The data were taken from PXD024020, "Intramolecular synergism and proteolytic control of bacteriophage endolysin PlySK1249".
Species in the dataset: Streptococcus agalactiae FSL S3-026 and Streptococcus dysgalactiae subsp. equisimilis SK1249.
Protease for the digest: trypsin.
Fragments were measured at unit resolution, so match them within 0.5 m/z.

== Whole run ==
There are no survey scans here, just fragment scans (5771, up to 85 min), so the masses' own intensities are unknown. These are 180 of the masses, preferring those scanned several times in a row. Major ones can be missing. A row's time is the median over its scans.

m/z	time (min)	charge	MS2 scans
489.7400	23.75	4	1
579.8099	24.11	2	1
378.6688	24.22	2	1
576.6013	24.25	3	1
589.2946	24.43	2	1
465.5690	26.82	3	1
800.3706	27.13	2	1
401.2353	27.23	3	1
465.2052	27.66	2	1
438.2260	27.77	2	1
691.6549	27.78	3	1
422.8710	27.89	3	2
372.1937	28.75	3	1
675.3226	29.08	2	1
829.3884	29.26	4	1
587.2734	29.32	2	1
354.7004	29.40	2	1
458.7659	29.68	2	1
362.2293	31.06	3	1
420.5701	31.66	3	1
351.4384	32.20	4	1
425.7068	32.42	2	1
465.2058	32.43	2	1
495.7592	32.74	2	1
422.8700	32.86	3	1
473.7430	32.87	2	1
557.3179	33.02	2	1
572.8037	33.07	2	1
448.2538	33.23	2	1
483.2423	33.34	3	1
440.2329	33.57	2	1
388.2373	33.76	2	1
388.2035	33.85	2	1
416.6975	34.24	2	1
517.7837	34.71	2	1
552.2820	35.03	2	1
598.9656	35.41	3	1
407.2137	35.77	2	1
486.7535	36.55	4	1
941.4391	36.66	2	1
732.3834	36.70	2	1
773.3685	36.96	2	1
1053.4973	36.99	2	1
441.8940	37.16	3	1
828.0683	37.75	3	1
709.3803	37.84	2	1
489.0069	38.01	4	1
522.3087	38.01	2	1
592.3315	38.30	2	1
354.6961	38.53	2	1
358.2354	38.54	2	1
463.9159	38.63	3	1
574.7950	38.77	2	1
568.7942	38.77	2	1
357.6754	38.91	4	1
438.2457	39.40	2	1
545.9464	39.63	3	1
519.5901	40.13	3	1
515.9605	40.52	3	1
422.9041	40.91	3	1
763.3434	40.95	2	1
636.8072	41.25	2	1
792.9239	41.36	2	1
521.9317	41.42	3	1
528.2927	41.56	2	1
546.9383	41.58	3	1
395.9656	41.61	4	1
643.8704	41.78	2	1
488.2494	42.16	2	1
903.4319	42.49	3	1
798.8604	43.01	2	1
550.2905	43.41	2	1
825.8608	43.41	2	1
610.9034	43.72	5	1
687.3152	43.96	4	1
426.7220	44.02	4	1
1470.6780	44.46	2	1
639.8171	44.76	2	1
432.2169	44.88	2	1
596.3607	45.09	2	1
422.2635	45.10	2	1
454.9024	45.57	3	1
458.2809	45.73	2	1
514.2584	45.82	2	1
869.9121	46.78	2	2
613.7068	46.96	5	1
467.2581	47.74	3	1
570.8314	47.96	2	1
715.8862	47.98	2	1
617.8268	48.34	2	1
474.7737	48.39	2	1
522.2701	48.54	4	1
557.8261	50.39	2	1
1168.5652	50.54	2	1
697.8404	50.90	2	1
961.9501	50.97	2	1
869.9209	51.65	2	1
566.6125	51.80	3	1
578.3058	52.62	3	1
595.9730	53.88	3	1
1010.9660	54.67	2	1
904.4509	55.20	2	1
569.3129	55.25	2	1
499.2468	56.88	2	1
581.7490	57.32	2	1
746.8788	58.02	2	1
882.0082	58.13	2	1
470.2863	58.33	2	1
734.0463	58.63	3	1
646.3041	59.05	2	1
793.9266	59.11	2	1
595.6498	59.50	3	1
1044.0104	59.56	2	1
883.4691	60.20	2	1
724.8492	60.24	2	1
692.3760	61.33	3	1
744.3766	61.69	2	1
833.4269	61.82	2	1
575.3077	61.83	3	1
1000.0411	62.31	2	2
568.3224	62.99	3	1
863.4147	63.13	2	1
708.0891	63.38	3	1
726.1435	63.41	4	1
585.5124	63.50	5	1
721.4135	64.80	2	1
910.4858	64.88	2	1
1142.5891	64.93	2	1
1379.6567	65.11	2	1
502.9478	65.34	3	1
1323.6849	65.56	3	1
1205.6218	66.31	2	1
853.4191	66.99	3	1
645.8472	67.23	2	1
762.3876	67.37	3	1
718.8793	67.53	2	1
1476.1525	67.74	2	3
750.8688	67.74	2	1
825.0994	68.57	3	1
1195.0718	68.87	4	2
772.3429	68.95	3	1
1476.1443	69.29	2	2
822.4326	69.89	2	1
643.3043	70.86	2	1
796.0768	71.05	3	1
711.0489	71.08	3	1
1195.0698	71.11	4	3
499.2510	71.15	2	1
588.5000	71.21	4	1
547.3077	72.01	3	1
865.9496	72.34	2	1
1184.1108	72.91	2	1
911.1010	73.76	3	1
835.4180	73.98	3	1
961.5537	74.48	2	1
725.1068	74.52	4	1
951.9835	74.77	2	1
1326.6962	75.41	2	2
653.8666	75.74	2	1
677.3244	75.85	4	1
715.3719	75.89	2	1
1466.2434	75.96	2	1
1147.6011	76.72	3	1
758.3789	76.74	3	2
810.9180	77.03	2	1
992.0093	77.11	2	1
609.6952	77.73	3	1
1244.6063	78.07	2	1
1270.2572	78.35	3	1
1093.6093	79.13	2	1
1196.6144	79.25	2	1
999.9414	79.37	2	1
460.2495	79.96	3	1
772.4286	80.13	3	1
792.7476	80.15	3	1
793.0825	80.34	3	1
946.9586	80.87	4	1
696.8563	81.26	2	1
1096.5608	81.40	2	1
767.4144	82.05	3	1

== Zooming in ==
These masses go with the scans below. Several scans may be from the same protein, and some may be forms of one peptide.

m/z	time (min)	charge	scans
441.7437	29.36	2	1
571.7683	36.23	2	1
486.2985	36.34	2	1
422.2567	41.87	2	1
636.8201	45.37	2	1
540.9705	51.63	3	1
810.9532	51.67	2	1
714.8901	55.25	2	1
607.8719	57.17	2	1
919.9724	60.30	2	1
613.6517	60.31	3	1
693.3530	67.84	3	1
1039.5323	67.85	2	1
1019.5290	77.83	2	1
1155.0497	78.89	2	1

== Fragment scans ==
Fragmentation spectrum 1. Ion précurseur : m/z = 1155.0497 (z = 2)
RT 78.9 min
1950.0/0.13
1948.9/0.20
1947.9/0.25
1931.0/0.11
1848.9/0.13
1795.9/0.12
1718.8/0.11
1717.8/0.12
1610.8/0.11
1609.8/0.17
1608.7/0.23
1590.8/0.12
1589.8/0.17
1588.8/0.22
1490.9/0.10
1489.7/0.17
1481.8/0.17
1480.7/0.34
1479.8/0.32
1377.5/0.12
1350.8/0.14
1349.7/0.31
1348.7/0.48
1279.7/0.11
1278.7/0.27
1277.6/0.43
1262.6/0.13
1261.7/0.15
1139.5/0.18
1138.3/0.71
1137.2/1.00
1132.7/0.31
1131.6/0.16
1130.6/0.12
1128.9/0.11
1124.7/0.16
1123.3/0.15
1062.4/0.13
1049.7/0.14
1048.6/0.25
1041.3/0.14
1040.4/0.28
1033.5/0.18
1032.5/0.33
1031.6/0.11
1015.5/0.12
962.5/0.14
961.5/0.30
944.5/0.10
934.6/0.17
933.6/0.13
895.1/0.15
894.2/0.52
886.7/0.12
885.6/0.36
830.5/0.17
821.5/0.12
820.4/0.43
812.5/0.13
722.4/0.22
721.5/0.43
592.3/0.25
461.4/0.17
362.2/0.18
Match: GQLTDWEMAQTDIVEMVNTK
Est. probability: 99%
Assignments: y3 (362.2), y4 (461.4), y5 (592.3), y6 (721.5), y6 isotope (722.4), b7-H2O (812.5), y7 (820.4), y7 isotope (821.5), b7 (830.5), y8 (933.6), b8-NH3 (944.5), b8 (961.5), b8 isotope (962.5), b9-NH3 (1015.5), y9-NH3 (1031.6), b9 (1032.5), b9 isotope (1033.5), y9 (1048.6), y9 isotope (1049.7), y10-H2O (1131.6), b11 (1261.7), b11 isotope (1262.6), y11 (1277.6), y11 isotope (1278.7), y12 (1348.7), y12 isotope (1349.7), y13 (1479.8), y13 isotope (1480.7), b13 (1489.7), b13 isotope (1490.9), b14 (1588.8), b14 isotope (1589.8), y14 (1608.7), y14 isotope (1609.8), b15 (1717.8), b15 isotope (1718.8), b16 (1848.9), b17 (1947.9), b17 isotope (1948.9)

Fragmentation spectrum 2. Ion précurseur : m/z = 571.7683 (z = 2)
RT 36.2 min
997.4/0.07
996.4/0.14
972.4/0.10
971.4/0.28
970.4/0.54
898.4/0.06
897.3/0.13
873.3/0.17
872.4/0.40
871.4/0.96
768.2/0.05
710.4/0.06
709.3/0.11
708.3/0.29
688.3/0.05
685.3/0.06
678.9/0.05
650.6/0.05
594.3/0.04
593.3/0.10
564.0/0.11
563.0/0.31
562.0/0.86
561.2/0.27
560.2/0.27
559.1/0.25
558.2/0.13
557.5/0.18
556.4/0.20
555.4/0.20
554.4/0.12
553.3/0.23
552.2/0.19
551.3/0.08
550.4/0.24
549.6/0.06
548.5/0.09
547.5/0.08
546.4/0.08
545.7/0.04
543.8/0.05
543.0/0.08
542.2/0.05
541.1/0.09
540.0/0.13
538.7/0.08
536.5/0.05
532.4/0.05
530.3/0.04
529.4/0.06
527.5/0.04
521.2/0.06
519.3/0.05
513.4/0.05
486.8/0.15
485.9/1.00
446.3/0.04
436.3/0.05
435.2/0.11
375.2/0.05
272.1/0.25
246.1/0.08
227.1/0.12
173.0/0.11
Match: TAVYDM[Oxidation]AEVK
Est. probability: 90%
Assignments: b2 (173.0), y2 (246.1), b3 (272.1), y3 (375.2), b4 (435.2), y4 (446.3), y8++ (485.9), y9++ (521.2), y5 (593.3), y5 isotope (594.3), y6 (708.3), y6 isotope (709.3), b7 (768.2), y7 (871.4), y7 isotope (872.4), b8 (897.3), b8 isotope (898.4), y8 (970.4), y8 isotope (971.4), b9 (996.4), b9 isotope (997.4)

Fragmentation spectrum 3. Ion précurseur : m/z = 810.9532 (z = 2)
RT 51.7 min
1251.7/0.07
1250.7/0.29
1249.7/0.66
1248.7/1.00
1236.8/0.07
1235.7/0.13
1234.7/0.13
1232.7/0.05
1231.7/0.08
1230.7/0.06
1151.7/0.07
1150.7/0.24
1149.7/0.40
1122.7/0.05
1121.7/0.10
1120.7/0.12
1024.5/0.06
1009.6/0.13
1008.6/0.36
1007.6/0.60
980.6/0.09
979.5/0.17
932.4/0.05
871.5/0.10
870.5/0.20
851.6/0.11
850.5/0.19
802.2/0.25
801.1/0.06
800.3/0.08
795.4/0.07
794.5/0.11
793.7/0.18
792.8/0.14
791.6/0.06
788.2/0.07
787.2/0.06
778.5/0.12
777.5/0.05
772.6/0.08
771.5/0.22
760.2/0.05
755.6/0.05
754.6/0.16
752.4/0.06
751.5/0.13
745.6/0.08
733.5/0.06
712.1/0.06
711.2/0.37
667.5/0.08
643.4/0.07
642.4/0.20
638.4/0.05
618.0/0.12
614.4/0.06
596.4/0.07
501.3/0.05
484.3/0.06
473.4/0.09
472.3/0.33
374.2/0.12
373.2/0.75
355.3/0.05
Match: ISSVNIHVEGIVPEK
Est. probability: 99%
Assignments: y3-H2O (355.3), y3 (373.2), y3 isotope (374.2), y4 (472.3), y4 isotope (473.4), b5-NH3 (484.3), b5 (501.3), b6-H2O (596.4), b6 (614.4), y11++ (618.0), y6 (642.4), y6 isotope (643.4), y12++ (667.5), y13++ (711.2), b7-H2O (733.5), b7 (751.5), b7 isotope (752.4), y14++ (754.6), y7 (771.5), y7 isotope (772.6), prec-H2O++ (802.2), b8 (850.5), b8 isotope (851.6), y8 (870.5), y8 isotope (871.5), b9 (979.5), b9 isotope (980.6), y9 (1007.6), y9 isotope (1008.6), y10 (1120.7), y10 isotope (1121.7), b11 (1149.7), b11 isotope (1150.7), b12-H2O (1230.7), b12-NH3 (1231.7), b12-NH3 isotope (1232.7), y11 (1234.7), y11 isotope (1235.7), b12 (1248.7), b12 isotope (1249.7)

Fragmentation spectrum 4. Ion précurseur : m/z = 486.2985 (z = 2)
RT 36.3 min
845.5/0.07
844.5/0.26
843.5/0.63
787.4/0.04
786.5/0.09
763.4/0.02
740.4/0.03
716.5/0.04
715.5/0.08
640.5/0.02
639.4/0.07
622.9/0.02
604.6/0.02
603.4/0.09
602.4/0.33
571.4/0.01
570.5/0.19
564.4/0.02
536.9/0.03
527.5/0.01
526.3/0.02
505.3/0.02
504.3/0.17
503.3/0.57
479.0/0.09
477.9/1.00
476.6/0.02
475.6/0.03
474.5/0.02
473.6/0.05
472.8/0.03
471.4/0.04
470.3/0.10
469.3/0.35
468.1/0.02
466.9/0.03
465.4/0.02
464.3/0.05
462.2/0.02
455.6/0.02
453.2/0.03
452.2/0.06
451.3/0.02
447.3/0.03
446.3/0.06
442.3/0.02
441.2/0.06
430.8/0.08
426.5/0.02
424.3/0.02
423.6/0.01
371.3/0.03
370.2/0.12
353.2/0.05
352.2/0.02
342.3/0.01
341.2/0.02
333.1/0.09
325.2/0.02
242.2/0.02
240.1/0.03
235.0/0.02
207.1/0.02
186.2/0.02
Match: KGALVGITGR
Est. probability: 90%
Assignments: b3-NH3 (240.1), y3 (333.1), b4-NH3 (353.2), b4 (370.2), b4 isotope (371.3), y4 (446.3), b5-H2O (451.3), b5-NH3 (452.2), b5 (469.3), b5 isotope (470.3), y5 (503.3), y5 isotope (504.3), b6 (526.3), y6 (602.4), y6 isotope (603.4), b7 (639.4), b7 isotope (640.5), y7 (715.5), y7 isotope (716.5), b8 (740.4), y8 (786.5), y8 isotope (787.4), y9 (843.5), y9 isotope (844.5)

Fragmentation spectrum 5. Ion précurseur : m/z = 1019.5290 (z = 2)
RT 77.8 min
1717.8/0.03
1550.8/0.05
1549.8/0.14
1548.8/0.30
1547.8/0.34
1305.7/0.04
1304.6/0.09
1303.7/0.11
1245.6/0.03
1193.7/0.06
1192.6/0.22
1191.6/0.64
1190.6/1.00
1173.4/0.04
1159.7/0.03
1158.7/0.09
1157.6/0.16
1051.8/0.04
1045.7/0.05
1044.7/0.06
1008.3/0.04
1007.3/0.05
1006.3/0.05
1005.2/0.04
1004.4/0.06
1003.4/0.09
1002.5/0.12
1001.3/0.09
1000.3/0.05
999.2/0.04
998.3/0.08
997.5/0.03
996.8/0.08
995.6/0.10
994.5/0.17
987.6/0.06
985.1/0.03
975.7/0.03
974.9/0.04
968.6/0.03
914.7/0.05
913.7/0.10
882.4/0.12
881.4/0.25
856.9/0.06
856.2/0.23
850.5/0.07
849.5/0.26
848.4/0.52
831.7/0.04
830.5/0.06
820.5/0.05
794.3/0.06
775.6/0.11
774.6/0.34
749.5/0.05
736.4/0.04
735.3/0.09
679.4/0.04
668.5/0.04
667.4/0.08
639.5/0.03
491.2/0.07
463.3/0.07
Match: IVDYPFLPVISDQNDFR
Est. probability: 90%
Assignments: a4 (463.3), b4 (491.2), y5 (679.4), b6 (735.3), b6 isotope (736.4), y13++ (774.6), y6 (794.3), a7 (820.5), b7-H2O (830.5), b7-H2O isotope (831.7), b7 (848.4), b7 isotope (849.5), y14++ (856.2), y7 (881.4), y7 isotope (882.4), y15++ (913.7), y8 (994.5), y8 isotope (995.6), b9 (1044.7), b10 (1157.6), b10 isotope (1158.7), y10 (1190.6), y10 isotope (1191.6), y11 (1303.7), y11 isotope (1304.6), y13 (1547.8), y13 isotope (1548.8)

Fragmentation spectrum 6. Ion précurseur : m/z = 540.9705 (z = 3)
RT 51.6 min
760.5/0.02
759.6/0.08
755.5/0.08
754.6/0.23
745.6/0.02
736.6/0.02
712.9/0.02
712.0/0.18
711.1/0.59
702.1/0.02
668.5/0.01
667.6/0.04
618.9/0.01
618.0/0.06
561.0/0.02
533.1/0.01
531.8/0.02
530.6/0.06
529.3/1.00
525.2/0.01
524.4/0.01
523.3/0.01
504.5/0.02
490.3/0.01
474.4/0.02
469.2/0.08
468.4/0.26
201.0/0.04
The same neutral mass as scan 3, in a different charge state and at about the same time. Recurring here: that scan's y11++, y12++, y13++ and y14++.
Match: ISSVNIHVEGIVPEK
Est. probability: 99%
Assignments: b2 (201.0), y13-H2O+++ (468.4), y11++ (618.0), y12++ (667.6), y13-H2O++ (702.1), y13++ (711.1), y14++ (754.6)

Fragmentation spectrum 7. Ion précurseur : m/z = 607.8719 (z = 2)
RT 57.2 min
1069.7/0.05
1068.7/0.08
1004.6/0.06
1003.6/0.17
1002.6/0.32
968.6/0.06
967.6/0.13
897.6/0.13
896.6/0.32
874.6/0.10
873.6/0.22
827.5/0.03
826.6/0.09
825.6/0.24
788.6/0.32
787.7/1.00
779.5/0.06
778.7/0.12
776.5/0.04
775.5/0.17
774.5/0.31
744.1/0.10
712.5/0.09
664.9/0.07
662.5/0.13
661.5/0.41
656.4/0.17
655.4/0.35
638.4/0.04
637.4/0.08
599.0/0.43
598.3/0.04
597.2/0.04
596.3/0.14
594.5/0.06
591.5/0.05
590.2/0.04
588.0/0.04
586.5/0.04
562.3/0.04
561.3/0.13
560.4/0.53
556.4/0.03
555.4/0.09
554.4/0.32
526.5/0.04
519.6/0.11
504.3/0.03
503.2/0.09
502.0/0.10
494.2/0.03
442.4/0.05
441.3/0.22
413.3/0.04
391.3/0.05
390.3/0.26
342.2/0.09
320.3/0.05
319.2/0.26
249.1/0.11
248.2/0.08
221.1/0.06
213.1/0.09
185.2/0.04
Match: VLEVITGIAATK
Est. probability: 99%
Assignments: a2 (185.2), b2 (213.1), y2 (248.2), y3 (319.2), b3 (342.2), y4 (390.3), y4 isotope (391.3), a4 (413.3), b4 (441.3), b4 isotope (442.4), y10++ (502.0), y5 (503.2), y5 isotope (504.3), a5 (526.5), b5 (554.4), b5 isotope (555.4), y6 (560.4), y6 isotope (561.3), prec-H2O++ (599.0), b6-H2O (637.4), b6-H2O isotope (638.4), b6 (655.4), b6 isotope (656.4), y7 (661.5), y7 isotope (662.5), b7 (712.5), y8 (774.5), y8 isotope (775.5), b8 (825.6), b8 isotope (826.6), y9 (873.6), y9 isotope (874.6), b9 (896.6), b9 isotope (897.6), b10 (967.6), b10 isotope (968.6), y10 (1002.6), y10 isotope (1003.6), b11 (1068.7), b11 isotope (1069.7)

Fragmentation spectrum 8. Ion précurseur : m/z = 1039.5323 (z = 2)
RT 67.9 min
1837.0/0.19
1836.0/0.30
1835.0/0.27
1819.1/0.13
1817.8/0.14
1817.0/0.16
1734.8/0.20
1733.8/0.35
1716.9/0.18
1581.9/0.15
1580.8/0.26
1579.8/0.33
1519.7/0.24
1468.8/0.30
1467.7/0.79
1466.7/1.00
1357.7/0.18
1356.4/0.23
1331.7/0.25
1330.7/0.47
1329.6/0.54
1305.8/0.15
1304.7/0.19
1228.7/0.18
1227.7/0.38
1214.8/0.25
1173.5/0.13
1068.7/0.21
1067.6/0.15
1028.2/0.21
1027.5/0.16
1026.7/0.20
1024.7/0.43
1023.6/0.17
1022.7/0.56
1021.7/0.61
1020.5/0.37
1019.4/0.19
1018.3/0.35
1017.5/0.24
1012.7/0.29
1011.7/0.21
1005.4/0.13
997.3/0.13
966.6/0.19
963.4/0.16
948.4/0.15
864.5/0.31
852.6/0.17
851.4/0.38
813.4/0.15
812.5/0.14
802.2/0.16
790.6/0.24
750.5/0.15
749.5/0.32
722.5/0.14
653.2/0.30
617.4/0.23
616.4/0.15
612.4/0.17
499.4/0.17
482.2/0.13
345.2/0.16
Match: AINSLLHDFTDEYTITPK
Est. probability: 99%
Assignments: y3 (345.2), b5-NH3 (482.2), b5 (499.4), b6 (612.4), y6 (722.5), b7 (749.5), b7 isotope (750.5), y13++ (790.6), y7 (851.4), y7 isotope (852.6), b8 (864.5), y8 (966.6), b9 (1011.7), y9 (1067.6), y10 (1214.8), b11 (1227.7), b11 isotope (1228.7), y11 (1329.6), y11 isotope (1330.7), y12 (1466.7), y12 isotope (1467.7), b13 (1519.7), y13 (1579.8), y13 isotope (1580.8), b15-NH3 (1716.9), b15 (1733.8), b15 isotope (1734.8), b16-H2O (1817.0), b16 (1835.0), b16 isotope (1836.0)

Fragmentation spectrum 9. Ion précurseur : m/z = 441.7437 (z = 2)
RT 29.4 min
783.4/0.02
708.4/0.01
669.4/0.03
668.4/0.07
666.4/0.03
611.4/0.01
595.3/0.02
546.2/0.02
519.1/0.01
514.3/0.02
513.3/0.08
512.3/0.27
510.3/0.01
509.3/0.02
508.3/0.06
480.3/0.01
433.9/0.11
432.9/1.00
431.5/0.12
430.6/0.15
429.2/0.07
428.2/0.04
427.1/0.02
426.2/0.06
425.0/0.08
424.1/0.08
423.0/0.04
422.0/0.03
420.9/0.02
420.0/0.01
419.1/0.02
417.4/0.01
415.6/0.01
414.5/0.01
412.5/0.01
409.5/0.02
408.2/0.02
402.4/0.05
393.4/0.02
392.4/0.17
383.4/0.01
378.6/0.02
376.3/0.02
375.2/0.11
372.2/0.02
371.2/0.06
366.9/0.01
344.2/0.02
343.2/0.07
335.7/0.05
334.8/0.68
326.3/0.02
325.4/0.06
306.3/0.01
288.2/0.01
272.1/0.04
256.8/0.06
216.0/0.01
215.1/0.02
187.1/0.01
Match: VDGVHSLR
Est. probability: 99%
Assignments: b2 (215.1), y4++ (256.8), b3 (272.1), y6++ (334.8), a4 (343.2), b4 (371.2), b4 isotope (372.2), y3 (375.2), y3 isotope (376.3), y7++ (392.4), prec-H2O++ (432.9), b5 (508.3), b5 isotope (509.3), y4 (512.3), y4 isotope (513.3), b6 (595.3), y6 (668.4), y6 isotope (669.4)

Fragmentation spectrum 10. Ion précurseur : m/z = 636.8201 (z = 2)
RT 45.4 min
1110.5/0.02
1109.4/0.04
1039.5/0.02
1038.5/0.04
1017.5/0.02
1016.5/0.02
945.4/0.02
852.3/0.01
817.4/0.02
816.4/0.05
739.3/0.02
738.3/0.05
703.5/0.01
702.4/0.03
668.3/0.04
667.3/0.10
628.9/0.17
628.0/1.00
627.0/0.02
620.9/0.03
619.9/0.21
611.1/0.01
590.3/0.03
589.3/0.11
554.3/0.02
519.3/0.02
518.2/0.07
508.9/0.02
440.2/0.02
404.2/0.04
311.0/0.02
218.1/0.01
Match: QQAENLANWAK
Est. probability: 99%
Assignments: y2 (218.1), b3-NH3 (311.0), y3 (404.2), b4-NH3 (440.2), y9++ (508.9), y4 (518.2), y4 isotope (519.3), b5-NH3 (554.3), y5 (589.3), y5 isotope (590.3), prec-H2O++ (628.0), b6-NH3 (667.3), b6-NH3 isotope (668.3), y6 (702.4), y6 isotope (703.5), b7-NH3 (738.3), b7-NH3 isotope (739.3), y7 (816.4), y7 isotope (817.4), y8 (945.4), y9 (1016.5), b9-NH3 (1038.5), b9-NH3 isotope (1039.5), b10-NH3 (1109.4), b10-NH3 isotope (1110.5)

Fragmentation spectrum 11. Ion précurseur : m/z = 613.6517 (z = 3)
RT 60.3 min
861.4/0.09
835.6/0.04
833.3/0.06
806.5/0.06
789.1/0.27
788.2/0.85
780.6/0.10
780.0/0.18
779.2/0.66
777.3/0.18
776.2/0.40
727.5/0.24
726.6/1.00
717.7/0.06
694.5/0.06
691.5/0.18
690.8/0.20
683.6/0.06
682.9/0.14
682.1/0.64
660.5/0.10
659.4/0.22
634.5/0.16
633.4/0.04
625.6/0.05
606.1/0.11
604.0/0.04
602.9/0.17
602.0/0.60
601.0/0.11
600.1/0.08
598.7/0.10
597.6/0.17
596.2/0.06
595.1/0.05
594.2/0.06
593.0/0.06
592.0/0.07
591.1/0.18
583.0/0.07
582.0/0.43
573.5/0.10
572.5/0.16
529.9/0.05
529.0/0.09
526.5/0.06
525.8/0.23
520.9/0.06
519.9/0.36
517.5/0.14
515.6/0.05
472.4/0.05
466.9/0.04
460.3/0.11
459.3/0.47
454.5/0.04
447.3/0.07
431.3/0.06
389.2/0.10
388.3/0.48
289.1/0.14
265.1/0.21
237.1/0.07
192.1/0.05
Match: YTPSNQAVATFSLAVNR
Est. probability: 99%
Assignments: a2 (237.1), b2 (265.1), y2 (289.1), y3 (388.3), y3 isotope (389.2), y8++ (454.5), y4 (459.3), y4 isotope (460.3), b9++ (466.9), b10++ (517.5), y5 (572.5), b11-H2O++ (582.0), b11++ (591.1), b12++ (634.5), y6 (659.4), y6 isotope (660.5), b13-H2O++ (682.1), b13++ (690.8), b14++ (726.6), b15++ (776.2), y15++ (788.2), y7 (806.5), b8 (861.4)

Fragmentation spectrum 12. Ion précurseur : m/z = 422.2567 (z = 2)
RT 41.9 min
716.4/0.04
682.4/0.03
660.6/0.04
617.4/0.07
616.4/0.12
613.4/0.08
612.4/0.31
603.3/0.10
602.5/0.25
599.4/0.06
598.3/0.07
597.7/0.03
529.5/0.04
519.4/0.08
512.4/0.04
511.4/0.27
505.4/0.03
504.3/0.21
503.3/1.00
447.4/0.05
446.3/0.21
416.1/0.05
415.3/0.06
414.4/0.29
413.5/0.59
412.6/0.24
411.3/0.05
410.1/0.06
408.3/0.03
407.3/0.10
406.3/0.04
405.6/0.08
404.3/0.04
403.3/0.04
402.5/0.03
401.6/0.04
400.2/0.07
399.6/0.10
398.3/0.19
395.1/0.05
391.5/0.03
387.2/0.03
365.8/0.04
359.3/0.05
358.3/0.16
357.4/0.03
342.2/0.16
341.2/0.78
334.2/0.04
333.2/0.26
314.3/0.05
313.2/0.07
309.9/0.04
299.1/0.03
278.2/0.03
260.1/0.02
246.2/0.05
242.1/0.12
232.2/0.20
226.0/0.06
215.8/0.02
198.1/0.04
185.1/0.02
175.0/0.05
Compared with scan 4, the neutral mass is about 128.08 Da lighter. The peaks in common include scan 4's y3, y4, y5 and y6. Shifted by that mass: scan 4's b4 to 242.1 (b3 here), b5 to 341.2 (b4 here), b6 to 398.3 (b5 here), b7 to 511.4 (b6 here), b8 to 612.4 (b7 here).
Match: GALVGITGR
Est. probability: 99%
Assignments: y2 (232.2), b3 (242.1), y3 (333.2), b4 (341.2), y7++ (358.3), b5 (398.3), prec-H2O++ (413.5), y4 (446.3), y4 isotope (447.4), y5 (503.3), y5 isotope (504.3), b6 (511.4), b6 isotope (512.4), y6 (602.5), y6 isotope (603.3), b7 (612.4), b7 isotope (613.4)

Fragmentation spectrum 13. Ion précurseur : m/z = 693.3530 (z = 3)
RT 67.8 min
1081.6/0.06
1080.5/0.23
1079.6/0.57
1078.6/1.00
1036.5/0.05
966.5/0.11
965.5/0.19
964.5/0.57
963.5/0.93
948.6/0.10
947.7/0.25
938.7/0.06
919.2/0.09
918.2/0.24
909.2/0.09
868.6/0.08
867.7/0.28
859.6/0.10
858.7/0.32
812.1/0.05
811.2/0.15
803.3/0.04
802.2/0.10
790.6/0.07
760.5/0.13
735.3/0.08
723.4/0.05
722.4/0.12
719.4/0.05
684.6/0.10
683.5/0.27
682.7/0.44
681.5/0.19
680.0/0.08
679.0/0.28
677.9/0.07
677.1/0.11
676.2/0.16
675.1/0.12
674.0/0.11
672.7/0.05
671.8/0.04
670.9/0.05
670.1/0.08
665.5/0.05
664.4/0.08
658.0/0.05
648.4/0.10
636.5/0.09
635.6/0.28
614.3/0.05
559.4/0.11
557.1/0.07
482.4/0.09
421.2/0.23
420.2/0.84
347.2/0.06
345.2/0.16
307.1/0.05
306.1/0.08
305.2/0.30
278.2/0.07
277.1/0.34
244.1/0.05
Same neutral mass as scan 8, in a different charge state and at about the same time. Shared peaks include that scan's y3, y6 and y13++.
Match: AINSLLHDFTDEYTITPK
Est. probability: 98%
Assignments: y2 (244.1), y3 (345.2), b10++ (557.1), y5 (559.4), b11++ (614.3), b12++ (679.0), y6 (722.4), y6 isotope (723.4), b13++ (760.5), y13++ (790.6), b14++ (811.2), b15-H2O++ (858.7), b15++ (867.7), b16-H2O++ (909.2), b16++ (918.2), y16++ (947.7)

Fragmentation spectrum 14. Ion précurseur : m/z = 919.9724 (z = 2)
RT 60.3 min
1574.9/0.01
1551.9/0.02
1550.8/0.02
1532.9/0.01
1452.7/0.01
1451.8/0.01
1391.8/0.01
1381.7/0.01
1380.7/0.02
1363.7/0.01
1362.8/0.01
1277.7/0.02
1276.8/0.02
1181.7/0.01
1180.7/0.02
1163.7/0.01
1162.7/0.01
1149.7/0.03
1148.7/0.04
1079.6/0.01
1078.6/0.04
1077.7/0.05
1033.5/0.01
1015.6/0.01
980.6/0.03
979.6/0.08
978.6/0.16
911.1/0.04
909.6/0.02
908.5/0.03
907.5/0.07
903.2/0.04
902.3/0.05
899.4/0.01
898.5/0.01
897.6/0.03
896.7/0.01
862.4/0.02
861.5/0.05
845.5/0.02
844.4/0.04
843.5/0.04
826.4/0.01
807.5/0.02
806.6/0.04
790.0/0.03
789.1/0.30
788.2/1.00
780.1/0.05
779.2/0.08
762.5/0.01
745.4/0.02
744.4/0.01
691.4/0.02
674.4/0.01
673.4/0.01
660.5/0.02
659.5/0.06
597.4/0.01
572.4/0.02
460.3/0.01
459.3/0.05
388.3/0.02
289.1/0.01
The same neutral mass as scan 11, in a different charge state and at about the same time. Shared peaks include scan 11's b8, y3, y4, y6, y7 and y15++.
Match: YTPSNQAVATFSLAVNR
Est. probability: 99%
Assignments: y3 (388.3), y4 (459.3), y4 isotope (460.3), y6 (659.5), y6 isotope (660.5), b7-NH3 (745.4), y15++ (788.2), y7 (806.6), y7 isotope (807.5), b8-H2O (843.5), b8-NH3 (844.4), b8-NH3 isotope (845.5), b8 (861.5), b8 isotope (862.4), y8 (907.5), y8 isotope (908.5), prec-H2O++ (911.1), y9 (978.6), y9 isotope (979.6), b10 (1033.5), y10 (1077.7), y10 isotope (1078.6), y11 (1148.7), y11 isotope (1149.7), b13 (1380.7), b13 isotope (1381.7), b14 (1451.8), b14 isotope (1452.7), b15 (1550.8), b15 isotope (1551.9)

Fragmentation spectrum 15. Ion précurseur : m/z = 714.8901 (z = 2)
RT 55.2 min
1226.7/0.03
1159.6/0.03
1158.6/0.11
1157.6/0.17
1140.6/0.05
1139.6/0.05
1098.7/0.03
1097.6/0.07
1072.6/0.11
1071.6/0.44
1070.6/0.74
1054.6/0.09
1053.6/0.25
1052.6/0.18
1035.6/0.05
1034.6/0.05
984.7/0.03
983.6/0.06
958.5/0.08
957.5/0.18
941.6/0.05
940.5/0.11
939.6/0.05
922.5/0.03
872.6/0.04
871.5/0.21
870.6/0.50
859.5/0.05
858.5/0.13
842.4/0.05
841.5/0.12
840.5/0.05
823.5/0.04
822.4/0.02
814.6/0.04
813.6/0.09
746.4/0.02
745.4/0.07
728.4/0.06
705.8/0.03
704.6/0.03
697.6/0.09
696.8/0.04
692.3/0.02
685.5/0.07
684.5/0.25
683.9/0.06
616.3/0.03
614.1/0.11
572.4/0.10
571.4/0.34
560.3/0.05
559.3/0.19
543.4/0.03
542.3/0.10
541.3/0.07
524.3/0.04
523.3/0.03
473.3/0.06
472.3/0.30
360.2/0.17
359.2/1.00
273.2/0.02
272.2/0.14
Match: TTENLGEIVISPR
Est. probability: 99%
Assignments: y2 (272.2), y3 (359.2), y3 isotope (360.2), y4 (472.3), y4 isotope (473.3), b5-H2O (541.3), b5-NH3 (542.3), b5-NH3 isotope (543.4), b5 (559.3), b5 isotope (560.3), y5 (571.4), y5 isotope (572.4), y11++ (614.1), b6 (616.3), y6 (684.5), y6 isotope (685.5), b7-NH3 (728.4), b7 (745.4), b7 isotope (746.4), y7 (813.6), y7 isotope (814.6), b8-H2O (840.5), b8-NH3 (841.5), b8-NH3 isotope (842.4), b8 (858.5), b8 isotope (859.5), y8 (870.6), y8 isotope (871.5), b9-H2O (939.6), b9-NH3 (940.5), b9-NH3 isotope (941.6), b9 (957.5), b9 isotope (958.5), y9 (983.6), y9 isotope (984.7), b10-H2O (1052.6), b10-NH3 (1053.6), b10-NH3 isotope (1054.6), b10 (1070.6), b10 isotope (1071.6), y10 (1097.6), y10 isotope (1098.7), b11-H2O (1139.6), b11-NH3 (1140.6), b11 (1157.6), b11 isotope (1158.6)

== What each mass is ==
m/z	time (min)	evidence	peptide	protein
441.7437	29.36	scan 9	VDGVHSLR	Alkaline shock protein (R4ZAV0)
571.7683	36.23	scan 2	TAVYDM[Oxidation]AEVK	Alkaline shock protein (R4ZAV0)
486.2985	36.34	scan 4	KGALVGITGR	ssb1 (or a close relative)
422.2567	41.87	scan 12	GALVGITGR	ssb1 (or a close relative)
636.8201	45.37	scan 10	QQAENLANWAK	ssb1 (or a close relative)
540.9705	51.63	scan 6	ISSVNIHVEGIVPEK	Alkaline shock protein (R4ZAV0)
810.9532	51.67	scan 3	ISSVNIHVEGIVPEK	Alkaline shock protein (R4ZAV0)
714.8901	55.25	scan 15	TTENLGEIVISPR	Alkaline shock protein (R4ZAV0)
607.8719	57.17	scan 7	VLEVITGIAATK	Alkaline shock protein (R4ZAV0)
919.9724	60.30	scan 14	YTPSNQAVATFSLAVNR	ssb1 (or a close relative)
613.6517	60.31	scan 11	YTPSNQAVATFSLAVNR	ssb1 (or a close relative)
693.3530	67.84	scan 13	AINSLLHDFTDEYTITPK	CBS domain-containing protein (A0A0E1EIW8)
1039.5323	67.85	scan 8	AINSLLHDFTDEYTITPK	CBS domain-containing protein (A0A0E1EIW8)
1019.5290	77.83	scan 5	IVDYPFLPVISDQNDFR	CBS domain-containing protein (A0A0E1EIW8)
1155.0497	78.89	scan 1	GQLTDWEMAQTDIVEMVNTK	CBS domain-containing protein (A0A0E1EIW8)

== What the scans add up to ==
- Scans 1, 5, 8 and 13: 3 peptides of CBS domain-containing protein (AX245_07145, A0A0E1EIW8). These scans cover residues 73-92, 109-125 and 136-153 of its 157 residues.
- Scans 2, 3, 6, 7, 9 and 15: 5 peptides of Alkaline shock protein (AX245_09465, R4ZAV0). These scans cover residues 2-34 and 88-112 of its 129 residues.
- Scans 4, 10, 11, 12 and 14: 4 peptides of Single-stranded DNA-binding protein 1 (ssb1, P66850). These scans cover residues 19-35 and 56-76 of its 163 residues. Each could also come from a close relative.